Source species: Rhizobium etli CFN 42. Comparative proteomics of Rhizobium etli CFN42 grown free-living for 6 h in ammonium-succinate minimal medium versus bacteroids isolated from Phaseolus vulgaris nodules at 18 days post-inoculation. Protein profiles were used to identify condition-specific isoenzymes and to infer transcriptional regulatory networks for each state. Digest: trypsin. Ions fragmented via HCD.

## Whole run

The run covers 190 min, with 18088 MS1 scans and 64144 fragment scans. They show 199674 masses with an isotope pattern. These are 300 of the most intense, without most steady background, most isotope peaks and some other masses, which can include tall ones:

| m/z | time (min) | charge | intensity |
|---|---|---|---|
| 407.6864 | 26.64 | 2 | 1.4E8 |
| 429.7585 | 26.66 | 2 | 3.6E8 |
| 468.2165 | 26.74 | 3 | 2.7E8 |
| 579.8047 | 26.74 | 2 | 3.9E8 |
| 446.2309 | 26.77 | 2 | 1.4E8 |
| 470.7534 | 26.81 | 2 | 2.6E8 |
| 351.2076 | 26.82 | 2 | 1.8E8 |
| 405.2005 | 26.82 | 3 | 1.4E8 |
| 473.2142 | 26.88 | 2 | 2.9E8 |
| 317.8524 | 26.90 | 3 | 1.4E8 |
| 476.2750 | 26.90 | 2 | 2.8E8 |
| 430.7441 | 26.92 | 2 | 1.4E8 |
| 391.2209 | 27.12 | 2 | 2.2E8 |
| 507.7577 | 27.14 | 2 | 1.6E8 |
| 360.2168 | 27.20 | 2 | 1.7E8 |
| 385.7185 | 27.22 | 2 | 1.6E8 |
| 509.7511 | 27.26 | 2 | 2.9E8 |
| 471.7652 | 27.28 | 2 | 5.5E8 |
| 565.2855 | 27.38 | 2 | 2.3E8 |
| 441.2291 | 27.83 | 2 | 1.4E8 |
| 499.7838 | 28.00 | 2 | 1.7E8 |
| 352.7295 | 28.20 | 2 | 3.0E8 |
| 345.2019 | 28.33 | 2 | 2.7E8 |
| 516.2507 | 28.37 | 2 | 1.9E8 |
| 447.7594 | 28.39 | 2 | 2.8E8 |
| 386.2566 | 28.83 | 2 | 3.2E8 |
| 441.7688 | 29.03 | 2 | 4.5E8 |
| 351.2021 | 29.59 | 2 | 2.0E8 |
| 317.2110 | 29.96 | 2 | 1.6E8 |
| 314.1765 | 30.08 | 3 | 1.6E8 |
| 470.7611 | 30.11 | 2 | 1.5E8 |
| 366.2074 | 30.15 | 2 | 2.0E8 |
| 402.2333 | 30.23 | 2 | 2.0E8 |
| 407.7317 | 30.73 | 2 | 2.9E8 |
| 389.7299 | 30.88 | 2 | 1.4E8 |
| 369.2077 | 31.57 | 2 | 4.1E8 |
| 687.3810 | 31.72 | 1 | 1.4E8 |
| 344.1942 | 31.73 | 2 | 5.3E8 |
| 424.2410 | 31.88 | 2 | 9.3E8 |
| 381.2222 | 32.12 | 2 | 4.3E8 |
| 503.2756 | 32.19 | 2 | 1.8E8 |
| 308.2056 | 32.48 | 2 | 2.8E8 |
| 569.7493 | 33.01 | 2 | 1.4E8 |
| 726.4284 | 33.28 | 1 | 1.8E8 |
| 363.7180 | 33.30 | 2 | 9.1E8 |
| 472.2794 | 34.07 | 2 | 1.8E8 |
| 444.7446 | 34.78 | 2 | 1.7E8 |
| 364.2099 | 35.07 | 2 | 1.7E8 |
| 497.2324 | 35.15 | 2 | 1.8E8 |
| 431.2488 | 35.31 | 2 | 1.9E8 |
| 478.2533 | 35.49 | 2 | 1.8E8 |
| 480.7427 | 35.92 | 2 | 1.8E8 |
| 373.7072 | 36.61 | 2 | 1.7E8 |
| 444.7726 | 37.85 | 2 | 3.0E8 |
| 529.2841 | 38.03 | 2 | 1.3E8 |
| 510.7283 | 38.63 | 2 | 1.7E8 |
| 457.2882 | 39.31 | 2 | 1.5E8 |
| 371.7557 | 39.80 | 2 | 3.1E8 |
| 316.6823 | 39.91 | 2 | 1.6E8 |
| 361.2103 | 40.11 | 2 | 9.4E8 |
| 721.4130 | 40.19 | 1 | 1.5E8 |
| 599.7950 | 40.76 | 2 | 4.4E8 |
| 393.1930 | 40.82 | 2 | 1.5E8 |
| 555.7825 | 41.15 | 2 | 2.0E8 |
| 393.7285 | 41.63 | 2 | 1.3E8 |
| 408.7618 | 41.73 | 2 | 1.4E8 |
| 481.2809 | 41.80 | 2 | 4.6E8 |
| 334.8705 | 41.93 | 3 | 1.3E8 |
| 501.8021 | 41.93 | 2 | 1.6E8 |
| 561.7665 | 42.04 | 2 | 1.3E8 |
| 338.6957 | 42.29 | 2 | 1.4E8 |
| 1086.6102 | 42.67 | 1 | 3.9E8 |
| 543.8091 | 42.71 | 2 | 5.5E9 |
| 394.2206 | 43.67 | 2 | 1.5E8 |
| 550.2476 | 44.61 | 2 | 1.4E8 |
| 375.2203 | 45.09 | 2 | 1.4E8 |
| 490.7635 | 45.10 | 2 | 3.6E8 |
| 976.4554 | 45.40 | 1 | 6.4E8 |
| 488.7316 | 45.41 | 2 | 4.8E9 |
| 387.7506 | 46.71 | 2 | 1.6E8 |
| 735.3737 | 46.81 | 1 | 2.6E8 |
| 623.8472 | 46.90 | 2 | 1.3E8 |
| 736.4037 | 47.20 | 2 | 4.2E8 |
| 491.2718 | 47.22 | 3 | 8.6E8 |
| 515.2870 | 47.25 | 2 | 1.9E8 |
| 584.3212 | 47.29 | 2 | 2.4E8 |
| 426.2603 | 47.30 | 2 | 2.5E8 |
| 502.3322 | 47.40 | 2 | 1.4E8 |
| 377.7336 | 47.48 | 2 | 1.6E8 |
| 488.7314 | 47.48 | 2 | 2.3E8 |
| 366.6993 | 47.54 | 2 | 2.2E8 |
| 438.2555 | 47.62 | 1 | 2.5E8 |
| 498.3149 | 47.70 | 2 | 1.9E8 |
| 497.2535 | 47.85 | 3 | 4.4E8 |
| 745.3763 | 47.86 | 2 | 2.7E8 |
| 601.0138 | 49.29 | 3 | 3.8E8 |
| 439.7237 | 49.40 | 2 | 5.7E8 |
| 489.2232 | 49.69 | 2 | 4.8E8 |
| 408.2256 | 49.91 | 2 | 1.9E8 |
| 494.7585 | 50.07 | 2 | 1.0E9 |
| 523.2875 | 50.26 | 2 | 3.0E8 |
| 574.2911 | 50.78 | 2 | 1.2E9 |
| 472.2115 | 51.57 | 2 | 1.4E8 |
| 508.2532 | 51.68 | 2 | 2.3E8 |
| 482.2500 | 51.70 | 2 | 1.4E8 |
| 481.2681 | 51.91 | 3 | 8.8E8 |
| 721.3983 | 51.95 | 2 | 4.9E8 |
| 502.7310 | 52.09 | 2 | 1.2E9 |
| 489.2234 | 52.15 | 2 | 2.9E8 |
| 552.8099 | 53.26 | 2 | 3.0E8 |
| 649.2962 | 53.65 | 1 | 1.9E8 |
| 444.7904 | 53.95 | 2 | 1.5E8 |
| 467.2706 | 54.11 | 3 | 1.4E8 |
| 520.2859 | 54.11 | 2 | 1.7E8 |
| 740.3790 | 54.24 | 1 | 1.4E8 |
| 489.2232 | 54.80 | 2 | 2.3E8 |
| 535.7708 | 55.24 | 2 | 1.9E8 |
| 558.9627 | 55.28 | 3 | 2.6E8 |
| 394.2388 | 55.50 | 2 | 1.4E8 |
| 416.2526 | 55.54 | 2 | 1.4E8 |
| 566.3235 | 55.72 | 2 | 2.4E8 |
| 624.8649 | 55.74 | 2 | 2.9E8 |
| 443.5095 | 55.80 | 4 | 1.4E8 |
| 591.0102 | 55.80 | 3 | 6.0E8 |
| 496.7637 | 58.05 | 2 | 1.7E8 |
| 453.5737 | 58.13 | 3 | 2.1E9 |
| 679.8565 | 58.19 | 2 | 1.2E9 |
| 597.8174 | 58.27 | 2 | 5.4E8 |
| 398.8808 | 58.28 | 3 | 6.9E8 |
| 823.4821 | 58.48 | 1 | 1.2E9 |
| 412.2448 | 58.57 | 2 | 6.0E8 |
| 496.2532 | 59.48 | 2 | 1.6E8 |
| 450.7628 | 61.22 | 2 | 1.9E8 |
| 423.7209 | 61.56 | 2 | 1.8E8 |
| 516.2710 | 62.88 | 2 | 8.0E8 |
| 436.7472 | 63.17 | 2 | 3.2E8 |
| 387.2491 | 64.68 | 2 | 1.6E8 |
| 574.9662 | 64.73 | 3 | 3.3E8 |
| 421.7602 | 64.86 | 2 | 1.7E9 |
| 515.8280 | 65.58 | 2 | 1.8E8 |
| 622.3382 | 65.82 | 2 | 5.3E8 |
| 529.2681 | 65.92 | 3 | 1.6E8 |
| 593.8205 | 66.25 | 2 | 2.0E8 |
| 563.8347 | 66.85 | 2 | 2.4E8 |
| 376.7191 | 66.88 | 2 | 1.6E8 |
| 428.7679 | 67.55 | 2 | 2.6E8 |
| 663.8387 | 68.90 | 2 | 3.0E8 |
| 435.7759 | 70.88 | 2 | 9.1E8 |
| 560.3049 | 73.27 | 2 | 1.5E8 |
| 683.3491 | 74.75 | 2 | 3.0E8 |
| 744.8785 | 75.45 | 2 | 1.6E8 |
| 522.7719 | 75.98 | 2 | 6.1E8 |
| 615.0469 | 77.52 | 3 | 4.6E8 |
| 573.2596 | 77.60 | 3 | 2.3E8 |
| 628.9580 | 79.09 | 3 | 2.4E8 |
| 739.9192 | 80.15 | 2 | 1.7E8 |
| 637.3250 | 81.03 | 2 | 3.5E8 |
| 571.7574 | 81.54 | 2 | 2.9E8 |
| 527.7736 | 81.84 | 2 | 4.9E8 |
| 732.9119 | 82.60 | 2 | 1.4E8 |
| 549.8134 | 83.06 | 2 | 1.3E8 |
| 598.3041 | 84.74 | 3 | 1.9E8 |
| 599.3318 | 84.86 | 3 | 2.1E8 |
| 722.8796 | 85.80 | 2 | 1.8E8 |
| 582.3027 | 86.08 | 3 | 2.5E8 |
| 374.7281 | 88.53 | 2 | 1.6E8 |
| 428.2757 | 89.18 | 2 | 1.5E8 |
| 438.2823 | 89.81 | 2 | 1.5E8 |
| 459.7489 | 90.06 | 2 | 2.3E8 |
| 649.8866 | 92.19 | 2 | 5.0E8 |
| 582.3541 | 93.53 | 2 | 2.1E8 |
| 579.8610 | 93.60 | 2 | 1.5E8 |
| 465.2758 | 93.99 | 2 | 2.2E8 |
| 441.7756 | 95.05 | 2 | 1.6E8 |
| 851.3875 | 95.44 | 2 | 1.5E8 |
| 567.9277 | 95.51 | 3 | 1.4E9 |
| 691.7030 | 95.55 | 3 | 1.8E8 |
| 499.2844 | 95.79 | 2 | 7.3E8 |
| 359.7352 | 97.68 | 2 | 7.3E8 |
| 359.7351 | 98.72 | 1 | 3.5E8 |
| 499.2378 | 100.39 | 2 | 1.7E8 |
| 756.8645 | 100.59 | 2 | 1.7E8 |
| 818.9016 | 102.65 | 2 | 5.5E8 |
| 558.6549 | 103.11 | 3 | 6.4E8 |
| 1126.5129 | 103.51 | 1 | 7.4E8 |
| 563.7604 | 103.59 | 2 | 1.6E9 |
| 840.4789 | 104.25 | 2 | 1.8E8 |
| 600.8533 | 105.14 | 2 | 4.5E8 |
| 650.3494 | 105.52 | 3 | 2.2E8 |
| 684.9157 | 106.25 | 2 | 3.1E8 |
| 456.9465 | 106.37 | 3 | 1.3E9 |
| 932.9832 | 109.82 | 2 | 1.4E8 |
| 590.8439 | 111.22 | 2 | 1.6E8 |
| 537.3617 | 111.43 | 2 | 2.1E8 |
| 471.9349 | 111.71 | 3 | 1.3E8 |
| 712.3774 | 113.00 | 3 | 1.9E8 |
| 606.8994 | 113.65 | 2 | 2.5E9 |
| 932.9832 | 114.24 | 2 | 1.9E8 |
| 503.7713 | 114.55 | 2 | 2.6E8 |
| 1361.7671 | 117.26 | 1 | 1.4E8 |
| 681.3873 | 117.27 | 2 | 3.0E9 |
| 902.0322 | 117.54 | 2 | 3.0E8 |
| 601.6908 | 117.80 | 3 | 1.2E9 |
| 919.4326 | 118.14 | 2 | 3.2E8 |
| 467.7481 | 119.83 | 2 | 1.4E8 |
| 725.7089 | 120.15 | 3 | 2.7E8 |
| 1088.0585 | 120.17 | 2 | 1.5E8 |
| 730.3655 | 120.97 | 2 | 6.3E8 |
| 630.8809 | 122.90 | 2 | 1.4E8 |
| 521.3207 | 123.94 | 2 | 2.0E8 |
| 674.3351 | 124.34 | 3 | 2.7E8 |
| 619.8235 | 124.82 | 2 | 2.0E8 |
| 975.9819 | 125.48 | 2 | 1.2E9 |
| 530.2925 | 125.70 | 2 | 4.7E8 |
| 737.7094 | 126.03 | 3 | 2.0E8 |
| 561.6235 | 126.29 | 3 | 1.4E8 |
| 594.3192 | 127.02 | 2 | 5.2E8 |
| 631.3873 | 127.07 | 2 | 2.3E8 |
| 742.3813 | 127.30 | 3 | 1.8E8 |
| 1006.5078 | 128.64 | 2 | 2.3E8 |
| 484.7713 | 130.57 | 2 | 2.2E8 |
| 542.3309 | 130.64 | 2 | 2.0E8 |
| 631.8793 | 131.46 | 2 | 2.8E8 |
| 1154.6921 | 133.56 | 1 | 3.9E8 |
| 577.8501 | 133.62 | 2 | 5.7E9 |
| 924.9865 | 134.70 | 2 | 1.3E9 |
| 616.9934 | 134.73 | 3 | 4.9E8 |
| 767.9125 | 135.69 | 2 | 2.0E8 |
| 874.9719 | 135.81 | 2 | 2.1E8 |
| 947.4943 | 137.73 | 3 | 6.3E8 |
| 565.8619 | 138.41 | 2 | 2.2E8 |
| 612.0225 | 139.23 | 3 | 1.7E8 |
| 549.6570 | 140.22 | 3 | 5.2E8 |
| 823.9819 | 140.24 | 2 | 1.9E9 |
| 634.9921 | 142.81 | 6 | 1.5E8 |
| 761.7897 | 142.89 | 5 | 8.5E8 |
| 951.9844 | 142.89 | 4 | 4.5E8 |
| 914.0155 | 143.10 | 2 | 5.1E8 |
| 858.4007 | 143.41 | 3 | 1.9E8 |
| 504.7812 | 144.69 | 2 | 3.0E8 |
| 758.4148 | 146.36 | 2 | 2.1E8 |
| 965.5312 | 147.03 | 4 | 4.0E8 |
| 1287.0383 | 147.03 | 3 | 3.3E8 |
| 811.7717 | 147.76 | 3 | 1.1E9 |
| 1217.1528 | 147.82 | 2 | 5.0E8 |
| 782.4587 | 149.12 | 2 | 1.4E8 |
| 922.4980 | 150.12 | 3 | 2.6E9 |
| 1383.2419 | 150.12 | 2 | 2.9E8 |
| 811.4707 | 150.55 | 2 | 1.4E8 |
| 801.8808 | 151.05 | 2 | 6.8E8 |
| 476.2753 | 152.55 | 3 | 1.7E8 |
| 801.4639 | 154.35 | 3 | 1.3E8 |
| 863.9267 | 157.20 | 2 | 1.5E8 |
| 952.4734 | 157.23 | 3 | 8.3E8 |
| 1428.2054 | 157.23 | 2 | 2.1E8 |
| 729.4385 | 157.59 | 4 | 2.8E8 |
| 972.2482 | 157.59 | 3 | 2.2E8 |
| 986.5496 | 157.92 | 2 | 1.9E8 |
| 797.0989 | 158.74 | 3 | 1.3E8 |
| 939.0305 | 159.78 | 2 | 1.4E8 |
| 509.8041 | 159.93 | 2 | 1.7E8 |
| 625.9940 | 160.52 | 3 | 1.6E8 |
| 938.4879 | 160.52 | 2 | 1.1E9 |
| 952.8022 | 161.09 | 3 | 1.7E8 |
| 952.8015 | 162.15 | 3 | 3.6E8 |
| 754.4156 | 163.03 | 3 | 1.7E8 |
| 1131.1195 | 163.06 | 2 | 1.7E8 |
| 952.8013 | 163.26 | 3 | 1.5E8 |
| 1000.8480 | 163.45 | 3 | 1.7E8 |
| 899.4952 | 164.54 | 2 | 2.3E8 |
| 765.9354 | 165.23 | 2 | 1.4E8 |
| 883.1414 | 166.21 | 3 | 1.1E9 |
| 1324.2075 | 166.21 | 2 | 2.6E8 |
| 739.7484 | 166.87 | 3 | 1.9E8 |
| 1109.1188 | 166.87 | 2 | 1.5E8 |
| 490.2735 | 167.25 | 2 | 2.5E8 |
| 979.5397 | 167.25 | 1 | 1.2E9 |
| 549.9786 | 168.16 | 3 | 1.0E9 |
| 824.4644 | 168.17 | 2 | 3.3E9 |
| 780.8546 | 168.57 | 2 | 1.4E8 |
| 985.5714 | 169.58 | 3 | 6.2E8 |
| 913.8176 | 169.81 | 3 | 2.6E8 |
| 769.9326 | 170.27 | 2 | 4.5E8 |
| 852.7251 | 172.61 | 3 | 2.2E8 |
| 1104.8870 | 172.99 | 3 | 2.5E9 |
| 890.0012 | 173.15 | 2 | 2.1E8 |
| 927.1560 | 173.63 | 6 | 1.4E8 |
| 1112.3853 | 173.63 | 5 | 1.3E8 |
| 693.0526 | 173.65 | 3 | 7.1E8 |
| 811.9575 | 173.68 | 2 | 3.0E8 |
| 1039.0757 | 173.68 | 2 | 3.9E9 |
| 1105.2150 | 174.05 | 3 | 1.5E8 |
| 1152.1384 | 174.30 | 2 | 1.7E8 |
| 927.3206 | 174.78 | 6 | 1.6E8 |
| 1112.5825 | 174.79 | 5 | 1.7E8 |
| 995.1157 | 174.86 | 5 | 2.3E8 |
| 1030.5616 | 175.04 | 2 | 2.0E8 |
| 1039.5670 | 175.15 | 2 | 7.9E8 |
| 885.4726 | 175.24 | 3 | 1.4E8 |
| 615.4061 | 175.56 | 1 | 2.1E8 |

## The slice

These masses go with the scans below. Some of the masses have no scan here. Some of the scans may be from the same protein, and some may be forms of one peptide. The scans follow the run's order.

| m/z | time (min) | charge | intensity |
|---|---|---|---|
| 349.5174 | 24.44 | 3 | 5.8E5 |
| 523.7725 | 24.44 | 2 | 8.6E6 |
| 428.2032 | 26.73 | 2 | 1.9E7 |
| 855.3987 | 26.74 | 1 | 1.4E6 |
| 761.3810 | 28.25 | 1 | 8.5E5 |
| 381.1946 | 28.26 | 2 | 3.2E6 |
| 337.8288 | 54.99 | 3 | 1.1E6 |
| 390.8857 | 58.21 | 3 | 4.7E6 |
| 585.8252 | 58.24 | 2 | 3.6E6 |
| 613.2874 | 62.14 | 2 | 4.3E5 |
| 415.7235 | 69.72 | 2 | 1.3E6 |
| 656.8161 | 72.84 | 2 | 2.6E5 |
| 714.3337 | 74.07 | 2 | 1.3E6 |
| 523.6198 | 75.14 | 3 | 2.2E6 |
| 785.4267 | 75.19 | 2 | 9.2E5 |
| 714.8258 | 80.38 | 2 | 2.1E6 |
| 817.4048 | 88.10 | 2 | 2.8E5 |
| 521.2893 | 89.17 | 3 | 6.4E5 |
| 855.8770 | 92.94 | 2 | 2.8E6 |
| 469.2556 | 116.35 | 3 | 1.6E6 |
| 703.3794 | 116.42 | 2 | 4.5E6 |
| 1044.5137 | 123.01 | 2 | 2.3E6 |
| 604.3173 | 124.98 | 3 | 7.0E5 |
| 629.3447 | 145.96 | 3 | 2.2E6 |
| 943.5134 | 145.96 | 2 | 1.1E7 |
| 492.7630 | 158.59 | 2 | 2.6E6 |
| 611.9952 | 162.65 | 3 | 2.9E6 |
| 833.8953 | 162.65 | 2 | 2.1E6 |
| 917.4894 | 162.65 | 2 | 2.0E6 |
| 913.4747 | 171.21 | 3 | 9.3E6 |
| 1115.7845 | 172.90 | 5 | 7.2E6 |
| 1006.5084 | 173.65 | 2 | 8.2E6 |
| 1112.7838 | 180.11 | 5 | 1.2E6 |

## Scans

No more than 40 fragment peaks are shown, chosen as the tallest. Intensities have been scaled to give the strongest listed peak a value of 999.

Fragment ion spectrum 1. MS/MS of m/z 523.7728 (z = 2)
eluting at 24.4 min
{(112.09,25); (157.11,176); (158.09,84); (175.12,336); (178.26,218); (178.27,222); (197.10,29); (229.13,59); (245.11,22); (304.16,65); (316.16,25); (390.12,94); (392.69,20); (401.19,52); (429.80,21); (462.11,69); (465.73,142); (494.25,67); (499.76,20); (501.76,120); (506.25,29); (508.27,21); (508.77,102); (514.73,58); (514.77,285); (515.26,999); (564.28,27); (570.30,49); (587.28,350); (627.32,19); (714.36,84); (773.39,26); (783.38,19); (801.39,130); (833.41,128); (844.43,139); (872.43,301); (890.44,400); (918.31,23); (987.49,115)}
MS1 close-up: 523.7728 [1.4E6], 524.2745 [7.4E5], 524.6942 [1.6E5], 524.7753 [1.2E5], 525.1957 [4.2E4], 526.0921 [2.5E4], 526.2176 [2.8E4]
Assignment: RGPTASGSSAR (99%)
From: Hypothetical conserved protein (RHE_CH02337, Q2K7R9)
Identified fragments:
ion	m/z
y1	175.12
y6	564.28
y9	833.41
y10	890.44
b6	570.30
b7	627.32
b8	714.36
b9	801.39
b10	872.43
y1-H2O	157.11
y1-NH3	158.09
y2-NH3	229.13
y3-NH3	316.16
b2-NH3	197.10
b9-H2O	783.38
a9	773.39
a10	844.43
prec-H2O++	514.77
prec-NH3++	515.26
immonium R-NH3	112.09

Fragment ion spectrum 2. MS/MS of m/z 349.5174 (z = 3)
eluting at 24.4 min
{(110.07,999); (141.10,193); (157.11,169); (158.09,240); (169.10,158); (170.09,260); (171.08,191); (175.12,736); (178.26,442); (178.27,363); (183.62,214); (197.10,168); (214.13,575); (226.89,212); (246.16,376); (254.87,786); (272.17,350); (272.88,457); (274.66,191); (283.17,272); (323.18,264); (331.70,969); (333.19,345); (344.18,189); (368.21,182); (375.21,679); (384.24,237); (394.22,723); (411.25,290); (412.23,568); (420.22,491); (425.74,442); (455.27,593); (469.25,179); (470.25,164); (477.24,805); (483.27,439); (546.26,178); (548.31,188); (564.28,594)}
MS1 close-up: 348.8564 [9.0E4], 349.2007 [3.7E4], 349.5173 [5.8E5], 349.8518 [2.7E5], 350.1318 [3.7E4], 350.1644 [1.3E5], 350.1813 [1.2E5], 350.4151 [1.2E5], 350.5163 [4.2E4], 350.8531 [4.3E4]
Assignment: RGPTASGSSAR (99%)
From: Hypothetical conserved protein (RHE_CH02337, Q2K7R9)
Identified fragments:
ion	m/z
y1	175.12
y2	246.16
y3	333.19
y4	420.22
y5	477.24
y6	564.28
b2	214.13
b4	412.23
b5	483.27
y1-H2O	157.11
y1-NH3	158.09
y6-H2O	546.26
b2-NH3	197.10
b4-H2O	394.22
a4	384.24
a5	455.27

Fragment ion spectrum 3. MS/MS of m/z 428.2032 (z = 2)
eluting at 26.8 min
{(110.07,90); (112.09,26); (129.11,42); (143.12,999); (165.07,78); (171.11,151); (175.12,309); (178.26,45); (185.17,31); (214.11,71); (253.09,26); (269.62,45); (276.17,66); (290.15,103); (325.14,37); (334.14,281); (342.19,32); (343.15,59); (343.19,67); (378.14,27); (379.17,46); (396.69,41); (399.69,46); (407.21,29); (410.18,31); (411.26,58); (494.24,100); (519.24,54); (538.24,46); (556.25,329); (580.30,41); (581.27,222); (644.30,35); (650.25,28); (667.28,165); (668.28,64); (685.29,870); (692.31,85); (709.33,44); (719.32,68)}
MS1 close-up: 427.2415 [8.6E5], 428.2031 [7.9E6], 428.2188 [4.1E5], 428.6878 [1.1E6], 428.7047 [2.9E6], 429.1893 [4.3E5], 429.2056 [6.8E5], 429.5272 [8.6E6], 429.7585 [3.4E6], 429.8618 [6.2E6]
Assignment: GIEEHDR (98%)
From: Hypothetical conserved protein (RHE_CH02337, Q2K7R9)
Identified fragments:
ion	m/z
y1	175.12
y2	290.15
y4	556.25
y5	685.29
y5++	343.15
y6++	399.69
b2	171.11
y3-NH3	410.18
y4-H2O	538.24
y4-H2O++	269.62
y5-H2O	667.28
y5-H2O++	334.14
a2	143.12
internal HD	253.09
immonium H	110.07
immonium R-NH3	112.09

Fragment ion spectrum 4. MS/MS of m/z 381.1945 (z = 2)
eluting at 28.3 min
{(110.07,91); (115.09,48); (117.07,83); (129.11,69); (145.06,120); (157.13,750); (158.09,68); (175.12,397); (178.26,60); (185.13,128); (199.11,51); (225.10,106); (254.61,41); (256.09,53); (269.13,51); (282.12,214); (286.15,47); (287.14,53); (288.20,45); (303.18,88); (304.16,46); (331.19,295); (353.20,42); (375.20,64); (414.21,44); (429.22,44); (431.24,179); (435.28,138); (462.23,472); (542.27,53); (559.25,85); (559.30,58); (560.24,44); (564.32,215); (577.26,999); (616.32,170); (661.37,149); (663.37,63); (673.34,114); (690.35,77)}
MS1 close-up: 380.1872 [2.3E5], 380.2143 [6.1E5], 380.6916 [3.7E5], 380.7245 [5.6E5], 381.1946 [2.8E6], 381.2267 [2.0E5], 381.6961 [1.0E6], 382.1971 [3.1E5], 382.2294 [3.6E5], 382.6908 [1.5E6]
Assignment: ALDSAER (99%)
From: Pseudouridine-5'-phosphate glycosidase (psuG, Q2K7T1)
Identified fragments:
ion	m/z
y1	175.12
y2	304.16
y3	375.20
y4	462.23
y5	577.26
y6	690.35
b2	185.13
y1-NH3	158.09
y2-H2O	286.15
y2-NH3	287.14
y5-H2O	559.25
y5-NH3	560.24
a2	157.13

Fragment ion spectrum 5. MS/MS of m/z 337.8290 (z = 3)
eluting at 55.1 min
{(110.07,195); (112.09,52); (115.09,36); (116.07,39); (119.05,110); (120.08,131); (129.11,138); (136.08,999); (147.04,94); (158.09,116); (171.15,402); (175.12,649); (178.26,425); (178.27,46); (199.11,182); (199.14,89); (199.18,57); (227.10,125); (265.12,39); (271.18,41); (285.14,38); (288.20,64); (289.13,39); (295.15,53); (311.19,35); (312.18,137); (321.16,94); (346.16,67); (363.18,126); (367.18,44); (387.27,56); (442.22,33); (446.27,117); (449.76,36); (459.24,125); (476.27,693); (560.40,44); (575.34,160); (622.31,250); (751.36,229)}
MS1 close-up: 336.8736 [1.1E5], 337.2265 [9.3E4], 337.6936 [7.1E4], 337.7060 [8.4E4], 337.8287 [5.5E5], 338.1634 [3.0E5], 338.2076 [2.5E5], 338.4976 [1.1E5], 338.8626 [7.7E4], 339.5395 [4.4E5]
Assignment: YPEYFHR (95%)
From: Probable phosphonate ABC transporter, permease protein (RHE_CH00157, Q2KDV4)
Identified fragments:
ion	m/z
y1	175.12
y2	312.18
y3	459.24
y4	622.31
y5	751.36
y1-NH3	158.09
y2-NH3	295.15
y3-NH3	442.22
y5-H2O++	367.18
internal PE-CO	199.11
internal PE	227.10
internal FH	285.14
immonium H	110.07
immonium R-NH3	112.09
immonium F	120.08
immonium Y	136.08

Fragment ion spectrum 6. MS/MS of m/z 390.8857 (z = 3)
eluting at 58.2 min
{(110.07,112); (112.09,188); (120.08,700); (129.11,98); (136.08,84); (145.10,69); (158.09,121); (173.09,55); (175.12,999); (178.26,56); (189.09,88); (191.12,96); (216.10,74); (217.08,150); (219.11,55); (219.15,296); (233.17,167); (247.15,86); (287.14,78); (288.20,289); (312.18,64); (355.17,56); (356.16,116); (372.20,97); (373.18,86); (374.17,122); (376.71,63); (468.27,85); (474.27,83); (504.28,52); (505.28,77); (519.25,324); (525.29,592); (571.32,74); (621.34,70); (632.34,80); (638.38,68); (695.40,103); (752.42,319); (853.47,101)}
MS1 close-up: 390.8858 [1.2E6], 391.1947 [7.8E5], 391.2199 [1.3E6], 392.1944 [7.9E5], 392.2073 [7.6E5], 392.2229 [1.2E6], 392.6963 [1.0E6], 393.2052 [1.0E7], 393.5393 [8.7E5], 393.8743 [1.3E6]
Assignment: VFATGGIGGVHR (99%)
From: Pseudouridine-5'-phosphate glycosidase (psuG, Q2K7T1)
Identified fragments:
ion	m/z
y1	175.12
y2	312.18
y4	468.27
y5	525.29
y6	638.38
y7	695.40
y8	752.42
y8++	376.71
y9	853.47
b2	247.15
y1-NH3	158.09
a2	219.15
internal AT-CO	145.10
internal AT	173.09
internal FA-CO	191.12
internal TGG	216.10
internal FA	219.11
internal ATGG	287.14
immonium H	110.07
immonium R-NH3	112.09
immonium F	120.08

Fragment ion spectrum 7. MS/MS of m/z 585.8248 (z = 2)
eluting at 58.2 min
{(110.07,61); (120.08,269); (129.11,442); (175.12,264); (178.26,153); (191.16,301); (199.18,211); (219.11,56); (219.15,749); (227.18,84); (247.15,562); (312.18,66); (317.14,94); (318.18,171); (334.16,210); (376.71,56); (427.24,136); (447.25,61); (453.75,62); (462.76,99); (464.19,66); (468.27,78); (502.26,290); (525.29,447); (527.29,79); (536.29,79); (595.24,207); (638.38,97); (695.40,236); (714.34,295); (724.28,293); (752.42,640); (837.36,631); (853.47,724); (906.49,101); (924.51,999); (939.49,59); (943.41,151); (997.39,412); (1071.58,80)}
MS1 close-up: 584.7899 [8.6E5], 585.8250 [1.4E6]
The same neutral mass as scan 6, at another charge and at about the same time. The peaks in common include that scan's y2, y4, y5, y6, y7, y8, y8++ and y9.
Assignment: VFATGGIGGVHR (99%)
From: Pseudouridine-5'-phosphate glycosidase (psuG, Q2K7T1)
Identified fragments:
ion	m/z
y1	175.12
y2	312.18
y4	468.27
y5	525.29
y6	638.38
y7	695.40
y8	752.42
y8++	376.71
y9	853.47
y9++	427.24
y10	924.51
y10++	462.76
y11	1071.58
y11++	536.29
b2	247.15
b3	318.18
y10-H2O	906.49
y10-H2O++	453.75
y11-H2O++	527.29
a2	219.15
internal FA	219.11
immonium H	110.07
immonium F	120.08

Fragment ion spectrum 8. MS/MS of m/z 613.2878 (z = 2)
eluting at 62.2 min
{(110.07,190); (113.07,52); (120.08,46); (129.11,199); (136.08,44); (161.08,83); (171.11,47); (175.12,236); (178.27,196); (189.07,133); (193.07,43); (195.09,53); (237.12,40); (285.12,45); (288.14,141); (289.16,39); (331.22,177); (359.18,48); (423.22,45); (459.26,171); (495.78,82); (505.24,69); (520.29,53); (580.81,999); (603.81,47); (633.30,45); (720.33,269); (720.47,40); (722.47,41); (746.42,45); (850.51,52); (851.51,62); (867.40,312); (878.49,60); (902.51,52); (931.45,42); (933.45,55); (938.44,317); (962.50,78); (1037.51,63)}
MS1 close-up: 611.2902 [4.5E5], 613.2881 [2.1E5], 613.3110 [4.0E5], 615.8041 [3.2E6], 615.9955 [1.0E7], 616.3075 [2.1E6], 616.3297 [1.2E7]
Assignment: GMVAFSQSENR (99%)
From: Probable transcriptional regulator protein, ROK family (RHE_PF00290, Q2JZ06)
Identified fragments:
ion	m/z
y1	175.12
y2	289.16
y4	505.24
y5	633.30
y6	720.33
y7	867.40
y8	938.44
y9	1037.51
b2	189.07
b3	288.14
b4	359.18
a2	161.08
immonium F	120.08

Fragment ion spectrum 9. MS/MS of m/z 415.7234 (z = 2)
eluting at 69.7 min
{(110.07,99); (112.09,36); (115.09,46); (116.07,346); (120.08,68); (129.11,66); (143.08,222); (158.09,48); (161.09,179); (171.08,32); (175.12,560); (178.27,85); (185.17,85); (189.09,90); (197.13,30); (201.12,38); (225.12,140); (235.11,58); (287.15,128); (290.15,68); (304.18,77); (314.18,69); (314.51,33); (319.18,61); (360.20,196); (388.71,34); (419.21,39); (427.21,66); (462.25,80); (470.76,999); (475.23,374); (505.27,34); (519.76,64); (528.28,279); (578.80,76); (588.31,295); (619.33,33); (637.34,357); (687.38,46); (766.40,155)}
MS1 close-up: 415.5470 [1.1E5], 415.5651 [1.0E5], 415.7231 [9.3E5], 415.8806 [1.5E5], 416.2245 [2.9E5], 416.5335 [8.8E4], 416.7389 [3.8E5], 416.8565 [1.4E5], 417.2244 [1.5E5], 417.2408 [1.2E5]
Assignment: [Acetyl]-TVIDANR (99%)
From: Probable phosphonate ABC transporter, permease protein (RHE_CH00157, Q2KDV4)
Identified fragments:
ion	m/z
y1	175.12
y3	360.20
y4	475.23
y5	588.31
y6	687.38
y1-NH3	158.09
b2-H2O	225.12
a1	116.07
immonium R-NH3	112.09

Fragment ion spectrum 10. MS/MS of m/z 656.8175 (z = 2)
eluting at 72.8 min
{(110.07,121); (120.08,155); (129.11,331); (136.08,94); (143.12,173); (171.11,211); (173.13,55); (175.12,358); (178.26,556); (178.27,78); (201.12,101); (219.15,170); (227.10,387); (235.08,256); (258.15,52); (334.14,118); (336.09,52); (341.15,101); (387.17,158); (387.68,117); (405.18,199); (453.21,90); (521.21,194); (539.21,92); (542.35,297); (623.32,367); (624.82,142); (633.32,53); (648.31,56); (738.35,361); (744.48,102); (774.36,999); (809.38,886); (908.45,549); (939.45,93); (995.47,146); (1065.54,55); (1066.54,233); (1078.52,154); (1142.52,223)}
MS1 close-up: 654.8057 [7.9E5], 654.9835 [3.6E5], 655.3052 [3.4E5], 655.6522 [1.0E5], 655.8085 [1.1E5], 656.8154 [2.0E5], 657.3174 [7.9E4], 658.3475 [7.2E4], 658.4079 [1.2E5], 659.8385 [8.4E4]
Assignment: VASM[Oxidation]VADGLYDR (99%)
From: Hydrolase protein (RHE_PE00063, Q2K056)
Identified fragments:
ion	m/z
y1	175.12
y3	453.21
y5	623.32
y6	738.35
y7	809.38
y8	908.45
y10	1142.52
b2	171.11
b3	258.15
b4	405.18
y10-CH4SO	1078.52
b4-H2O	387.17
a2	143.12
prec-CH4SO++	624.82
internal SM[Oxidation]	235.08
internal SM[Oxidation]V	334.14
immonium Y	136.08

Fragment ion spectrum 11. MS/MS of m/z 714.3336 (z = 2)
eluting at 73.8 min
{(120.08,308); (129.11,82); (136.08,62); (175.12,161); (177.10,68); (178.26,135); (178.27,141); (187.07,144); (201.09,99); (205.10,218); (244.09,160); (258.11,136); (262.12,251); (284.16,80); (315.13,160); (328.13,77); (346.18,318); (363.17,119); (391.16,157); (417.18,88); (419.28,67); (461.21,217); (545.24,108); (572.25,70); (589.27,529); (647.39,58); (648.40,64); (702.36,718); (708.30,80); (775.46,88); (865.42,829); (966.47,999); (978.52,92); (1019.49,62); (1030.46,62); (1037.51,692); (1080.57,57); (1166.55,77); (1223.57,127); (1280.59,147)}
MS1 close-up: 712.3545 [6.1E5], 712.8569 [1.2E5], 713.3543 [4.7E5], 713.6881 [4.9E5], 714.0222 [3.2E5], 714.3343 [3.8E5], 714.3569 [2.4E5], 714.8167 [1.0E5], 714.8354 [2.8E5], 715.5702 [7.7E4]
Assignment: FGGEATYIQDNGR (99%)
From: Hypothetical conserved protein (RHE_CH02337, Q2K7R9)
Identified fragments:
ion	m/z
y1	175.12
y3	346.18
y4	461.21
y5	589.27
y6	702.36
y7	865.42
y8	966.47
y9	1037.51
y10	1166.55
y11	1223.57
y12	1280.59
b2	205.10
b3	262.12
b4	391.16
y5-NH3	572.25
y9-H2O	1019.49
b6-H2O	545.24
b7-H2O	708.30
a2	177.10
a4	363.17
internal GE	187.07
internal EA	201.09
internal QD	244.09
internal GEA	258.11
internal GGEA	315.13
immonium F	120.08
immonium Y	136.08

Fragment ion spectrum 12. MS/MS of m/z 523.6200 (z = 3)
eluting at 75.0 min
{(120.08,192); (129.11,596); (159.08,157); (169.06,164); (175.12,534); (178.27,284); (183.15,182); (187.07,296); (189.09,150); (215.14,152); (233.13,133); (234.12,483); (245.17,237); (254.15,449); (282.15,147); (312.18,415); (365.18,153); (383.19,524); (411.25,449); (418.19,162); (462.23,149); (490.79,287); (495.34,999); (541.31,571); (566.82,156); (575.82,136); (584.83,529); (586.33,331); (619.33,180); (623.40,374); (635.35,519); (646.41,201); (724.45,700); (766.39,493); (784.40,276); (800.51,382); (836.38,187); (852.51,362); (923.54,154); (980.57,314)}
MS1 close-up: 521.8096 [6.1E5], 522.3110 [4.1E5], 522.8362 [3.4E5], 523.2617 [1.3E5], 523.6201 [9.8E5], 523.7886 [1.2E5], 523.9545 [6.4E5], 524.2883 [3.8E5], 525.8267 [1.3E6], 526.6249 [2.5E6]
Assignment: EGITSTGAQTVLVHR (99%)
From: Probable phosphonate ABC transporter, permease protein (RHE_CH00157, Q2KDV4)
Identified fragments:
ion	m/z
y1	175.12
y2	312.18
y3	411.25
y5	623.40
y6	724.45
y7	852.51
y8	923.54
y9	980.57
y9++	490.79
y10++	541.31
y11++	584.83
y12++	635.35
b2	187.07
y11-H2O++	575.82
b2-H2O	169.06
b3-H2O	282.15
b4-H2O	383.19
a2	159.08
internal TS	189.09
internal IT	215.14

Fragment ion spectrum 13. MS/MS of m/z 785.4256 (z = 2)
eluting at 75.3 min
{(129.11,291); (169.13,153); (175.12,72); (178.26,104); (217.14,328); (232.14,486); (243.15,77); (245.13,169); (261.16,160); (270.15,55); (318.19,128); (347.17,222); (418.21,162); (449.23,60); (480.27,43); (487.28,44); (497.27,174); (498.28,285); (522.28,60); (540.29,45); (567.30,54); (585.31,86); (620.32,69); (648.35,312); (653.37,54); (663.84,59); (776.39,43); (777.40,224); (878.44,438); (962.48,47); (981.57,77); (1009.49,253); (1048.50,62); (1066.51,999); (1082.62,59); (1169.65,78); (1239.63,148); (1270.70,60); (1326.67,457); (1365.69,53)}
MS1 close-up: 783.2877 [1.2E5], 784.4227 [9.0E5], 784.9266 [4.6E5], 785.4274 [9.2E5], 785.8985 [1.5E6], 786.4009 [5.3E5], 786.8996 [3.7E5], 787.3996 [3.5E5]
Assignment: EGITSTGAQTVLVHR with an M+1 precursor (40%)
From: Probable phosphonate ABC transporter, permease protein (RHE_CH00157, Q2KDV4), if the peptide is right
Identified fragments:
ion	m/z
y1	175.12
b13-H2O	1239.63

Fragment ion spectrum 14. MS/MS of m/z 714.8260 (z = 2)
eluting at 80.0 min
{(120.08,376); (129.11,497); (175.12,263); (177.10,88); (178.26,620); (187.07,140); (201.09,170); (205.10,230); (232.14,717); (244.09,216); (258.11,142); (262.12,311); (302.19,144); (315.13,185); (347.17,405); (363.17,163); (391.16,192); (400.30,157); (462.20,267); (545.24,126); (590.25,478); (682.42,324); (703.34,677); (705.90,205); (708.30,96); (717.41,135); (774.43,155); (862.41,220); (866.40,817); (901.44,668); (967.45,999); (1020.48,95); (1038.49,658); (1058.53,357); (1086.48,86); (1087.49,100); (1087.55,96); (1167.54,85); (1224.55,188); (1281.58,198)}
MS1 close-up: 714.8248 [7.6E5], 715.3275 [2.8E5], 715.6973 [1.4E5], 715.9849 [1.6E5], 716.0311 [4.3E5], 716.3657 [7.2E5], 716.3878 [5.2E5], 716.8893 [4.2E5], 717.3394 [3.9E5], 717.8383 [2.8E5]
Assignment: FGGEATYIQDDGR (99%)
From: Hypothetical conserved protein (RHE_CH02337, Q2K7R9) (or a close relative)
Identified fragments:
ion	m/z
y1	175.12
y2	232.14
y3	347.17
y5	590.25
y6	703.34
y7	866.40
y9	1038.49
y10	1167.54
y11	1224.55
y12	1281.58
b2	205.10
b3	262.12
b4	391.16
b5	462.20
b9	967.45
y9-H2O	1020.48
b6-H2O	545.24
b7-H2O	708.30
a2	177.10
a4	363.17
internal GE	187.07
internal EA	201.09
internal QD	244.09
internal GEA	258.11
internal GGEA	315.13
immonium F	120.08

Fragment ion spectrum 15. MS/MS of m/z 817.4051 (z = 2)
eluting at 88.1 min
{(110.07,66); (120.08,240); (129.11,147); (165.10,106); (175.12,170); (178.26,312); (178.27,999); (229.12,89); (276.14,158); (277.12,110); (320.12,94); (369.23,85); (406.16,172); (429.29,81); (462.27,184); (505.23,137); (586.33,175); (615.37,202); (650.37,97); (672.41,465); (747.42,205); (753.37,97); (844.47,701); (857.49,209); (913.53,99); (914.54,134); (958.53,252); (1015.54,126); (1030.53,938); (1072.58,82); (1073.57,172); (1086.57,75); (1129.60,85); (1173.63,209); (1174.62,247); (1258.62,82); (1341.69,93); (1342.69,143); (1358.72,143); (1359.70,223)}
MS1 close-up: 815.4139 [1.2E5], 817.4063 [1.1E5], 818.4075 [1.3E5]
Assignment: EVFGDAGNPPPPSPPR (99%)
From: Membrane protease subunit protein (RHE_CH03557, Q2K4C3)
Identified fragments:
ion	m/z
y1	175.12
y3	369.23
y6	650.37
y7	747.42
y8	844.47
y10	1015.54
y11	1086.57
y13	1258.62
b2	229.12
internal FGD	320.12
immonium F	120.08

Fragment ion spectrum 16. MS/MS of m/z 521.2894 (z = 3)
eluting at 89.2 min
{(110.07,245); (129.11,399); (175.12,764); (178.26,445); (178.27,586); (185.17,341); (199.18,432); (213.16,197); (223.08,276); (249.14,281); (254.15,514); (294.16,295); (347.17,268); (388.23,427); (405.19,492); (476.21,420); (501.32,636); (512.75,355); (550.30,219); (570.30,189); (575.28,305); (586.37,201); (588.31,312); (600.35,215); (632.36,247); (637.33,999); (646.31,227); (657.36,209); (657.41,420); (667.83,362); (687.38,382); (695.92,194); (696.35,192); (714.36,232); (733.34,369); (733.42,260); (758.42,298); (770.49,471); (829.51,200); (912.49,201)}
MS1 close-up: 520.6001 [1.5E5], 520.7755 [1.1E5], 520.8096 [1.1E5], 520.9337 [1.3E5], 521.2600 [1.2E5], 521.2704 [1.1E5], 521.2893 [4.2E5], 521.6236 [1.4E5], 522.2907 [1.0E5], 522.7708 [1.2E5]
Assignment: RTGATTVAATMIAAAR (99%)
From: Pseudouridine-5'-phosphate glycosidase (psuG, Q2K7T1)
Identified fragments:
ion	m/z
y1	175.12
y4	388.23
y5	501.32
y6	632.36
b6	588.31
b7	687.38
b8	758.42
b6-H2O	570.30
b10-H2O	912.49

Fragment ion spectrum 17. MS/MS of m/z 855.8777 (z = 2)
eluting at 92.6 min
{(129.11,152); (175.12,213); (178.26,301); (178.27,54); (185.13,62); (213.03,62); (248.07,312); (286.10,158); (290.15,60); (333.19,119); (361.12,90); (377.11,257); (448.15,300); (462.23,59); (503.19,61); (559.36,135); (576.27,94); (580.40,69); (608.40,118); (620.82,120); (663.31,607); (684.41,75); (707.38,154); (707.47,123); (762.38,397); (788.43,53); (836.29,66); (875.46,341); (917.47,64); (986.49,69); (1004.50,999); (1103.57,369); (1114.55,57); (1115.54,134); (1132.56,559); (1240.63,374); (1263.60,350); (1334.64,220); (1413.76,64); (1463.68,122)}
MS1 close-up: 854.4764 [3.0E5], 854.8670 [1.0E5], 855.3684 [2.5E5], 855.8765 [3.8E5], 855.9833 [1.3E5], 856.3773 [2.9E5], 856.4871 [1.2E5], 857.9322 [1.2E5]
Assignment: SC[Carbamidomethyl]EAMQELVSNESAR (99%)
From: Hypothetical conserved protein (RHE_CH02337, Q2K7R9)
Identified fragments:
ion	m/z
y1	175.12
y3	333.19
y4	462.23
y5	576.27
y6	663.31
y7	762.38
y8	875.46
y9	1004.50
y10	1132.56
y11	1263.60
y12	1334.64
y13	1463.68
b2	248.07
b3	377.11
b4	448.15
b7	836.29
y9-H2O	986.49
y10-H2O	1114.55
y10-NH3	1115.54
internal C[Carbamidomethyl]EA	361.12

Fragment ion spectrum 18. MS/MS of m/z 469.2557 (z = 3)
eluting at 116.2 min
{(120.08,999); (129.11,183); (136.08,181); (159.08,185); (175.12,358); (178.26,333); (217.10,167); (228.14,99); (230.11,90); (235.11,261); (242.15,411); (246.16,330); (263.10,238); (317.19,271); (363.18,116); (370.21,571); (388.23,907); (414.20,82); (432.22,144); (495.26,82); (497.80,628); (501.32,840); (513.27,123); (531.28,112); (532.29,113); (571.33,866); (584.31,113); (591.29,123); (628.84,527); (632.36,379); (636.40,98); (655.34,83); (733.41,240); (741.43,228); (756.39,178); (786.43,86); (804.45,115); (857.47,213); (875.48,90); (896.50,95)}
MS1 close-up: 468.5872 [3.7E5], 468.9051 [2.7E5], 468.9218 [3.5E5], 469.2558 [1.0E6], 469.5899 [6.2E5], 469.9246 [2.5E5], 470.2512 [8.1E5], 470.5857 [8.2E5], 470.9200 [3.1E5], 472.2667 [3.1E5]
Compared with scan 16, the neutral mass is about 156.10 Da lighter. Recurring here: that scan's y1, y4, y5 and y6. Moved by the same mass: that scan's b7 to 531.28 (b6 here).
Assignment: TGATTVAATMIAAAR (99%)
From: Pseudouridine-5'-phosphate glycosidase (psuG, Q2K7T1)
Identified fragments:
ion	m/z
y1	175.12
y2	246.16
y3	317.19
y4	388.23
y5	501.32
y6	632.36
y7	733.41
y8	804.45
y9	875.48
b2	159.08
b3	230.11
b6	531.28
y8-H2O	786.43
y9-H2O	857.47
b5-H2O	414.20
b6-H2O	513.27
b7-H2O	584.31
b8-H2O	655.34
b9-H2O	756.39
internal VAA	242.15

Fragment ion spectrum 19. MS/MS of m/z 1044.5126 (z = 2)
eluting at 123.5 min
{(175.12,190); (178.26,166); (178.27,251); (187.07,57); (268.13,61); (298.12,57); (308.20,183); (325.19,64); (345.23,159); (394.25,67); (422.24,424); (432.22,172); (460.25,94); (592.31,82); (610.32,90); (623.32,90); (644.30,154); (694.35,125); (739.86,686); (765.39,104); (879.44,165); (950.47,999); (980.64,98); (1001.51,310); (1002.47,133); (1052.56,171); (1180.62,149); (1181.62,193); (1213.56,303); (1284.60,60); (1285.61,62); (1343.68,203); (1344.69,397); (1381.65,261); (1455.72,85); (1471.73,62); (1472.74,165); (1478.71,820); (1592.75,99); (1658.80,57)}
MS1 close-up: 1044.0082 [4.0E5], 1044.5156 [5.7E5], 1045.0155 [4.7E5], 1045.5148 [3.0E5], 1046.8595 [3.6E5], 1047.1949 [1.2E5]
Assignment: STPPINPPAPNPFNPDQER (99%)
From: Membrane protease subunit protein (RHE_CH03557, Q2K4C3)
Identified fragments:
ion	m/z
y1	175.12
y3	432.22
y5	644.30
y8	1002.47
y10	1213.56
y11	1284.60
y12	1381.65
y13	1478.71
y13++	739.86
y14	1592.75
y17++	950.47
b6	610.32
b3-H2O	268.13
b6-H2O	592.31
internal PPI	308.20
internal PIN	325.19
internal PPIN	422.24
y11 isotope	1285.61

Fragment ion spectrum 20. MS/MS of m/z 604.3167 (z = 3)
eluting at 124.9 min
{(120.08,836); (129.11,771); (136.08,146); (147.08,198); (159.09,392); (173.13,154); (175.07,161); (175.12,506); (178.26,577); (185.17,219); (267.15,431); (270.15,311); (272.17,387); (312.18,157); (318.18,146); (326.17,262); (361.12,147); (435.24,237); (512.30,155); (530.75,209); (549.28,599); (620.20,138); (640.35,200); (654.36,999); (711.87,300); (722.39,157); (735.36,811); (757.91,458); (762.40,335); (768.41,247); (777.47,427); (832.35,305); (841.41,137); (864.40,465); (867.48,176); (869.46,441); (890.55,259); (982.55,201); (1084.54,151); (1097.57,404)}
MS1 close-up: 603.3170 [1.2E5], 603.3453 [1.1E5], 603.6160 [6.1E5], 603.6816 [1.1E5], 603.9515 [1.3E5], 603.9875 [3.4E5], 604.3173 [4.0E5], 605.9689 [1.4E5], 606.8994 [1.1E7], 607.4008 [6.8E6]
Assignment: SSLTDPLDLTQQSLHR (99%)
From: Probable transcriptional regulator protein, ROK family (RHE_PF00290, Q2JZ06)
Identified fragments:
ion	m/z
y1	175.12
y2	312.18
y4	512.30
y5	640.35
y6	768.41
y7	869.46
y7++	435.24
y8	982.55
y9	1097.57
y11++	654.36
y12++	711.87
y13++	762.40
b2	175.07
b3-H2O	270.15
a2	147.08
internal DPL	326.17

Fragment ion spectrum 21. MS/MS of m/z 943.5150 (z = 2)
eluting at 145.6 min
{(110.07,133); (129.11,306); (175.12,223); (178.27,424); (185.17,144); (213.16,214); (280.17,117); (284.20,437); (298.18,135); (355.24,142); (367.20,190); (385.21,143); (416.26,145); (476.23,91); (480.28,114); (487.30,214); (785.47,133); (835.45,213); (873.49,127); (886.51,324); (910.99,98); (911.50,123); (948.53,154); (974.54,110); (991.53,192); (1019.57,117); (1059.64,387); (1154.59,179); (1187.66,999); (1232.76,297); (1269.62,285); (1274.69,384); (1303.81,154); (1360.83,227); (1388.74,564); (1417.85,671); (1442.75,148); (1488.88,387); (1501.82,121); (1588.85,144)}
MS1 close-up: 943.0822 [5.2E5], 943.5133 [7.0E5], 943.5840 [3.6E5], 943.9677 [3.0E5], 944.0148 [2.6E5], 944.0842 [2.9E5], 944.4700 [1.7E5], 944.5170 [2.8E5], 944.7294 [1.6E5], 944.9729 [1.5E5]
Assignment: SPLSLNSPAAIANFQTVR (99%)
From: Pseudouridine-5'-phosphate glycosidase (psuG, Q2K7T1)
Identified fragments:
ion	m/z
y1	175.12
y7	835.45
y8	948.53
y9	1019.57
y11	1187.66
y12	1274.69
y13	1388.74
y14	1501.82
y15	1588.85
b3	298.18
b4	385.21
b3-H2O	280.17
b4-H2O	367.20
b5-H2O	480.28

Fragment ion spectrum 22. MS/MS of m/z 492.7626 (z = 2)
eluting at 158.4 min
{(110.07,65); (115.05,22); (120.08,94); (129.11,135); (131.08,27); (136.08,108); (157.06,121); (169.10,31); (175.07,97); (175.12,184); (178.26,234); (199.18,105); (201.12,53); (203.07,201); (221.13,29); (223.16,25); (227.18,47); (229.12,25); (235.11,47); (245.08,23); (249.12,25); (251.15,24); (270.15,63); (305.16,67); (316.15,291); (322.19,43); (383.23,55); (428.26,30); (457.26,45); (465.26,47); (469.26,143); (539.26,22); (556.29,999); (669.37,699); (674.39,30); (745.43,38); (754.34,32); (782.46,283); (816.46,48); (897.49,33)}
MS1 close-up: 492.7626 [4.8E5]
Assignment: SDLLSFFR (99%)
From: Hypothetical conserved protein (RHE_CH02938, Q2K631)
Identified fragments:
ion	m/z
y1	175.12
y2	322.19
y3	469.26
y4	556.29
y5	669.37
y6	782.46
y7	897.49
b2	203.07
b3	316.15
y2-NH3	305.16
y4-NH3	539.26
a2	175.07
internal LL-CO	199.18
internal LS	201.12
internal LL	227.18
internal DL	229.12
internal SF	235.11
immonium F	120.08

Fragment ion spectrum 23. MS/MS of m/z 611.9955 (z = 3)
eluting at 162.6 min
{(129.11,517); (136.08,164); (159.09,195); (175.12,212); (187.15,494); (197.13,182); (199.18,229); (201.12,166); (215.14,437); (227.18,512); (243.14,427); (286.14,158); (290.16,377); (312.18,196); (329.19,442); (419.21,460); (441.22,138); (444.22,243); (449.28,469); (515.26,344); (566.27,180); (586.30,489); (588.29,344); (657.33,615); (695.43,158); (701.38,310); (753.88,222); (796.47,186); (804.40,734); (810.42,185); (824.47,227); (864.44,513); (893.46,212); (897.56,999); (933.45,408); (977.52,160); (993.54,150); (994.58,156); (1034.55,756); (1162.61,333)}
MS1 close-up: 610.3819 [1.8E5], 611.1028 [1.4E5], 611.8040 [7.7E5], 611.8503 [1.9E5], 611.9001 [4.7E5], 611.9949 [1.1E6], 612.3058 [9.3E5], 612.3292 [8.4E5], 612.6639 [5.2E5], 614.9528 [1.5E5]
Assignment: LTLGTWQGLYLFEHR (99%)
From: Hypothetical conserved protein (RHE_CH02938, Q2K631)
Identified fragments:
ion	m/z
y1	175.12
y2	312.18
y3	441.22
y4	588.29
y5	701.38
y6	864.44
y7	977.52
y8	1034.55
y9	1162.61
y12++	753.88
y13++	810.42
b2	215.14
b2-H2O	197.13
a2	187.15
immonium Y	136.08
immonium W	159.09

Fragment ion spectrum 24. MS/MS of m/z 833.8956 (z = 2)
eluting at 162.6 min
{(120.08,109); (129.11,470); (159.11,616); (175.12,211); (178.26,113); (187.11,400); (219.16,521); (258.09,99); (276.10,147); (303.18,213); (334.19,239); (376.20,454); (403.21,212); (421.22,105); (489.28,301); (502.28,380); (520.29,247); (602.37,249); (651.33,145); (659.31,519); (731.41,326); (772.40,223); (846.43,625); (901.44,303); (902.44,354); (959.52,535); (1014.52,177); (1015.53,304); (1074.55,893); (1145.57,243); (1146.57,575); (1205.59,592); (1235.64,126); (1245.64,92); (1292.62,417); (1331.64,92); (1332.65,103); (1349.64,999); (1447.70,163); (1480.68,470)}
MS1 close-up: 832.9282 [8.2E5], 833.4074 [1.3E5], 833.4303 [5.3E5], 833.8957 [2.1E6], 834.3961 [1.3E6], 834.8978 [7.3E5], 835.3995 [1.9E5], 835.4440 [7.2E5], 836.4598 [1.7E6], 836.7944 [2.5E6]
Assignment: SVMGSMDLDELLSNR (99%)
From: Membrane protease subunit protein (RHE_CH03557, Q2K4C3)
Identified fragments:
ion	m/z
y1	175.12
y3	376.20
y4	489.28
y5	602.37
y6	731.41
y7	846.43
y8	959.52
y9	1074.55
y10	1205.59
y11	1292.62
y12	1349.64
y13	1480.68
b2	187.11
y12-H2O	1331.64
a2	159.11
internal MGS-H2O	258.09
internal MGS	276.10

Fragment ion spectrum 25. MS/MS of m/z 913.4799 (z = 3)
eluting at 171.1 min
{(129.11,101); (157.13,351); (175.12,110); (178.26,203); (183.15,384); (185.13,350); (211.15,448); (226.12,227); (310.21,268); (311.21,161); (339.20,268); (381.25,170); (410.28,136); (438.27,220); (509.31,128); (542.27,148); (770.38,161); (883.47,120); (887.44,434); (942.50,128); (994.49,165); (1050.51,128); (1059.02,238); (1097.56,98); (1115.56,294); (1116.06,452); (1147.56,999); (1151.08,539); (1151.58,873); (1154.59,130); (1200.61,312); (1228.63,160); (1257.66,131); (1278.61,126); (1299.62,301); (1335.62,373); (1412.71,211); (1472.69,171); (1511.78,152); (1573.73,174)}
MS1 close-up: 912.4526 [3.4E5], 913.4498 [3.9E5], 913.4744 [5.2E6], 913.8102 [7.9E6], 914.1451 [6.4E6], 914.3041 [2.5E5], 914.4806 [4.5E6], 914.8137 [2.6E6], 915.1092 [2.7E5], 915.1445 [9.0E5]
Assignment: GAPLVALESTIITHGMPYPGNIEMAR (90%)
From: Pseudouridine-5'-phosphate glycosidase (psuG, Q2K7T1)
Identified fragments:
ion	m/z
y1	175.12
y8	887.44
y9	1050.51
y10	1147.56
y11	1278.61
y12	1335.62
y13	1472.69
y14	1573.73
y18++	994.49
y19++	1059.02
y20++	1115.56
y21++	1151.08
y22++	1200.61
b3	226.12
b4	339.20
b5	438.27
b6	509.31
a4	311.21
a5	410.28
internal AL-CO	157.13
internal PL-CO	183.15
internal AL	185.13
internal PL	211.15
internal PLV	310.21
internal APLV	381.25
y20++ isotope	1116.06
y21++ isotope	1151.58

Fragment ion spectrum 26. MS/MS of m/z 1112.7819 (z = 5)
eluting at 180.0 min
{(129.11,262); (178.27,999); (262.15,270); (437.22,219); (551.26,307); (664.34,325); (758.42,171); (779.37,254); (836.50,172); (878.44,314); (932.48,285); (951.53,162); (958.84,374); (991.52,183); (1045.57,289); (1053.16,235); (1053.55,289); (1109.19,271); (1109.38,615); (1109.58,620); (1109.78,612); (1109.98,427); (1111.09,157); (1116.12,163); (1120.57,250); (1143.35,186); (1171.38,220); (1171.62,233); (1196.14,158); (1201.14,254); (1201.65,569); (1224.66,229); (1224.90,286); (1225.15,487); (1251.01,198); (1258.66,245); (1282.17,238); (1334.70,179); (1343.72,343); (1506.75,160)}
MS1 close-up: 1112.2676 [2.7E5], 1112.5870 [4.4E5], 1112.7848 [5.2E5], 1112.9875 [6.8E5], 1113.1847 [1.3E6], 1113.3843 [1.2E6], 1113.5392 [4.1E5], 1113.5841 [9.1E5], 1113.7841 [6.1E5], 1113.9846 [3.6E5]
Assignment: no confident match

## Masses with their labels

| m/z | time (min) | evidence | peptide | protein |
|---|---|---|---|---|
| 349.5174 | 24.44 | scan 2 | RGPTASGSSAR | Hypothetical conserved protein (Q2K7R9) |
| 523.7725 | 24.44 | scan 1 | RGPTASGSSAR | Hypothetical conserved protein (Q2K7R9) |
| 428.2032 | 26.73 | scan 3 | GIEEHDR | Hypothetical conserved protein (Q2K7R9) |
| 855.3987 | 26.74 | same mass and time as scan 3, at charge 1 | GIEEHDR | Hypothetical conserved protein (Q2K7R9) |
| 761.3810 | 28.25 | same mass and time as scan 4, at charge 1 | ALDSAER | psuG |
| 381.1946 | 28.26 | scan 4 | ALDSAER | psuG |
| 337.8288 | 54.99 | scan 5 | YPEYFHR | Probable phosphonate ABC transporter, permease protein (Q2KDV4) |
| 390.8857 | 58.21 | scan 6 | VFATGGIGGVHR | psuG |
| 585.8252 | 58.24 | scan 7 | VFATGGIGGVHR | psuG |
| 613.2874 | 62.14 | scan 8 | GMVAFSQSENR | Probable transcriptional regulator protein, ROK family (Q2JZ06) |
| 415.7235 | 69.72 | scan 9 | [Acetyl]-TVIDANR | Probable phosphonate ABC transporter, permease protein (Q2KDV4) |
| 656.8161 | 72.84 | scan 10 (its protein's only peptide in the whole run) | VASM[Oxidation]VADGLYDR | Hydrolase protein (Q2K056) (rests on one peptide) |
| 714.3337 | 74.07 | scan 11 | FGGEATYIQDNGR | Hypothetical conserved protein (Q2K7R9) |
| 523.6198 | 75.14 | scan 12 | EGITSTGAQTVLVHR | Probable phosphonate ABC transporter, permease protein (Q2KDV4) |
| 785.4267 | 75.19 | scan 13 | EGITSTGAQTVLVHR with an M+1 precursor (only a guess) | Probable phosphonate ABC transporter, permease protein (Q2KDV4), if the peptide is right |
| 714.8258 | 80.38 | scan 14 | FGGEATYIQDDGR | Hypothetical conserved protein (Q2K7R9) (or a close relative) |
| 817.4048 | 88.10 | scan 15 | EVFGDAGNPPPPSPPR | Membrane protease subunit protein (Q2K4C3) |
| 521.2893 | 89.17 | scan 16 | RTGATTVAATMIAAAR | psuG |
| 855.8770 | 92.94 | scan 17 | SC[Carbamidomethyl]EAMQELVSNESAR | Hypothetical conserved protein (Q2K7R9) |
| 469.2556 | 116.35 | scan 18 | TGATTVAATMIAAAR | psuG |
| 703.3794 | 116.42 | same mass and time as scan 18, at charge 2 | TGATTVAATMIAAAR | psuG |
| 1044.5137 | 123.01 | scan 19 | STPPINPPAPNPFNPDQER | Membrane protease subunit protein (Q2K4C3) |
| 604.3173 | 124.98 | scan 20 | SSLTDPLDLTQQSLHR | Probable transcriptional regulator protein, ROK family (Q2JZ06) |
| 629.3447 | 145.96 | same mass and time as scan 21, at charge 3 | SPLSLNSPAAIANFQTVR | psuG |
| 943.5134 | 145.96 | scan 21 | SPLSLNSPAAIANFQTVR | psuG |
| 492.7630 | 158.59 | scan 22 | SDLLSFFR | Hypothetical conserved protein (Q2K631) |
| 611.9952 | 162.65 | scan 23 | LTLGTWQGLYLFEHR | Hypothetical conserved protein (Q2K631) |
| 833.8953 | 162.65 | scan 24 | SVMGSMDLDELLSNR | Membrane protease subunit protein (Q2K4C3) |
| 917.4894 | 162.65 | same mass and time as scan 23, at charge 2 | LTLGTWQGLYLFEHR | Hypothetical conserved protein (Q2K631) |
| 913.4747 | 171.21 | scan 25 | GAPLVALESTIITHGMPYPGNIEMAR | psuG |
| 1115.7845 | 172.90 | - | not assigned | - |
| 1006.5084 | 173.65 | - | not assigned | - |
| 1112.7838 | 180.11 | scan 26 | not assigned | - |

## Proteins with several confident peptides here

- Scans 1, 2, 3, 11, 14 and 17: 5 peptides of Hypothetical conserved protein (RHE_CH02337, Q2K7R9). These scans cover residues 74-84, 93-105 and 175-196 of its 228 residues. 1 of the peptides could also come from a close relative.
- Scans 4, 6, 7, 16, 18, 21 and 25: 6 peptides of Pseudouridine-5'-phosphate glycosidase (psuG, Q2K7T1). These scans cover residues 24-49, 106-121, 126-137, 204-221 and 254-260 of its 308 residues.
- Scans 5, 9 and 12: 3 peptides of Probable phosphonate ABC transporter, permease protein (RHE_CH00157, Q2KDV4). These scans cover residues 2-8, 16-22 and 348-362 of its 447 residues. Scan 13 may belong here too.
- Scans 8 and 20: 2 peptides of Probable transcriptional regulator protein, ROK family (RHE_PF00290, Q2JZ06). These scans cover residues 43-58 and 67-77 of its 383 residues.
- Scans 15, 19 and 24: 3 peptides of Membrane protease subunit protein (RHE_CH03557, Q2K4C3). These scans cover residues 123-137, 302-317 and 325-343 of its 343 residues.
- Scans 22 and 23: 2 peptides of Hypothetical conserved protein (RHE_CH02938, Q2K631). These scans cover residues 75-82 and 128-142 of its 156 residues.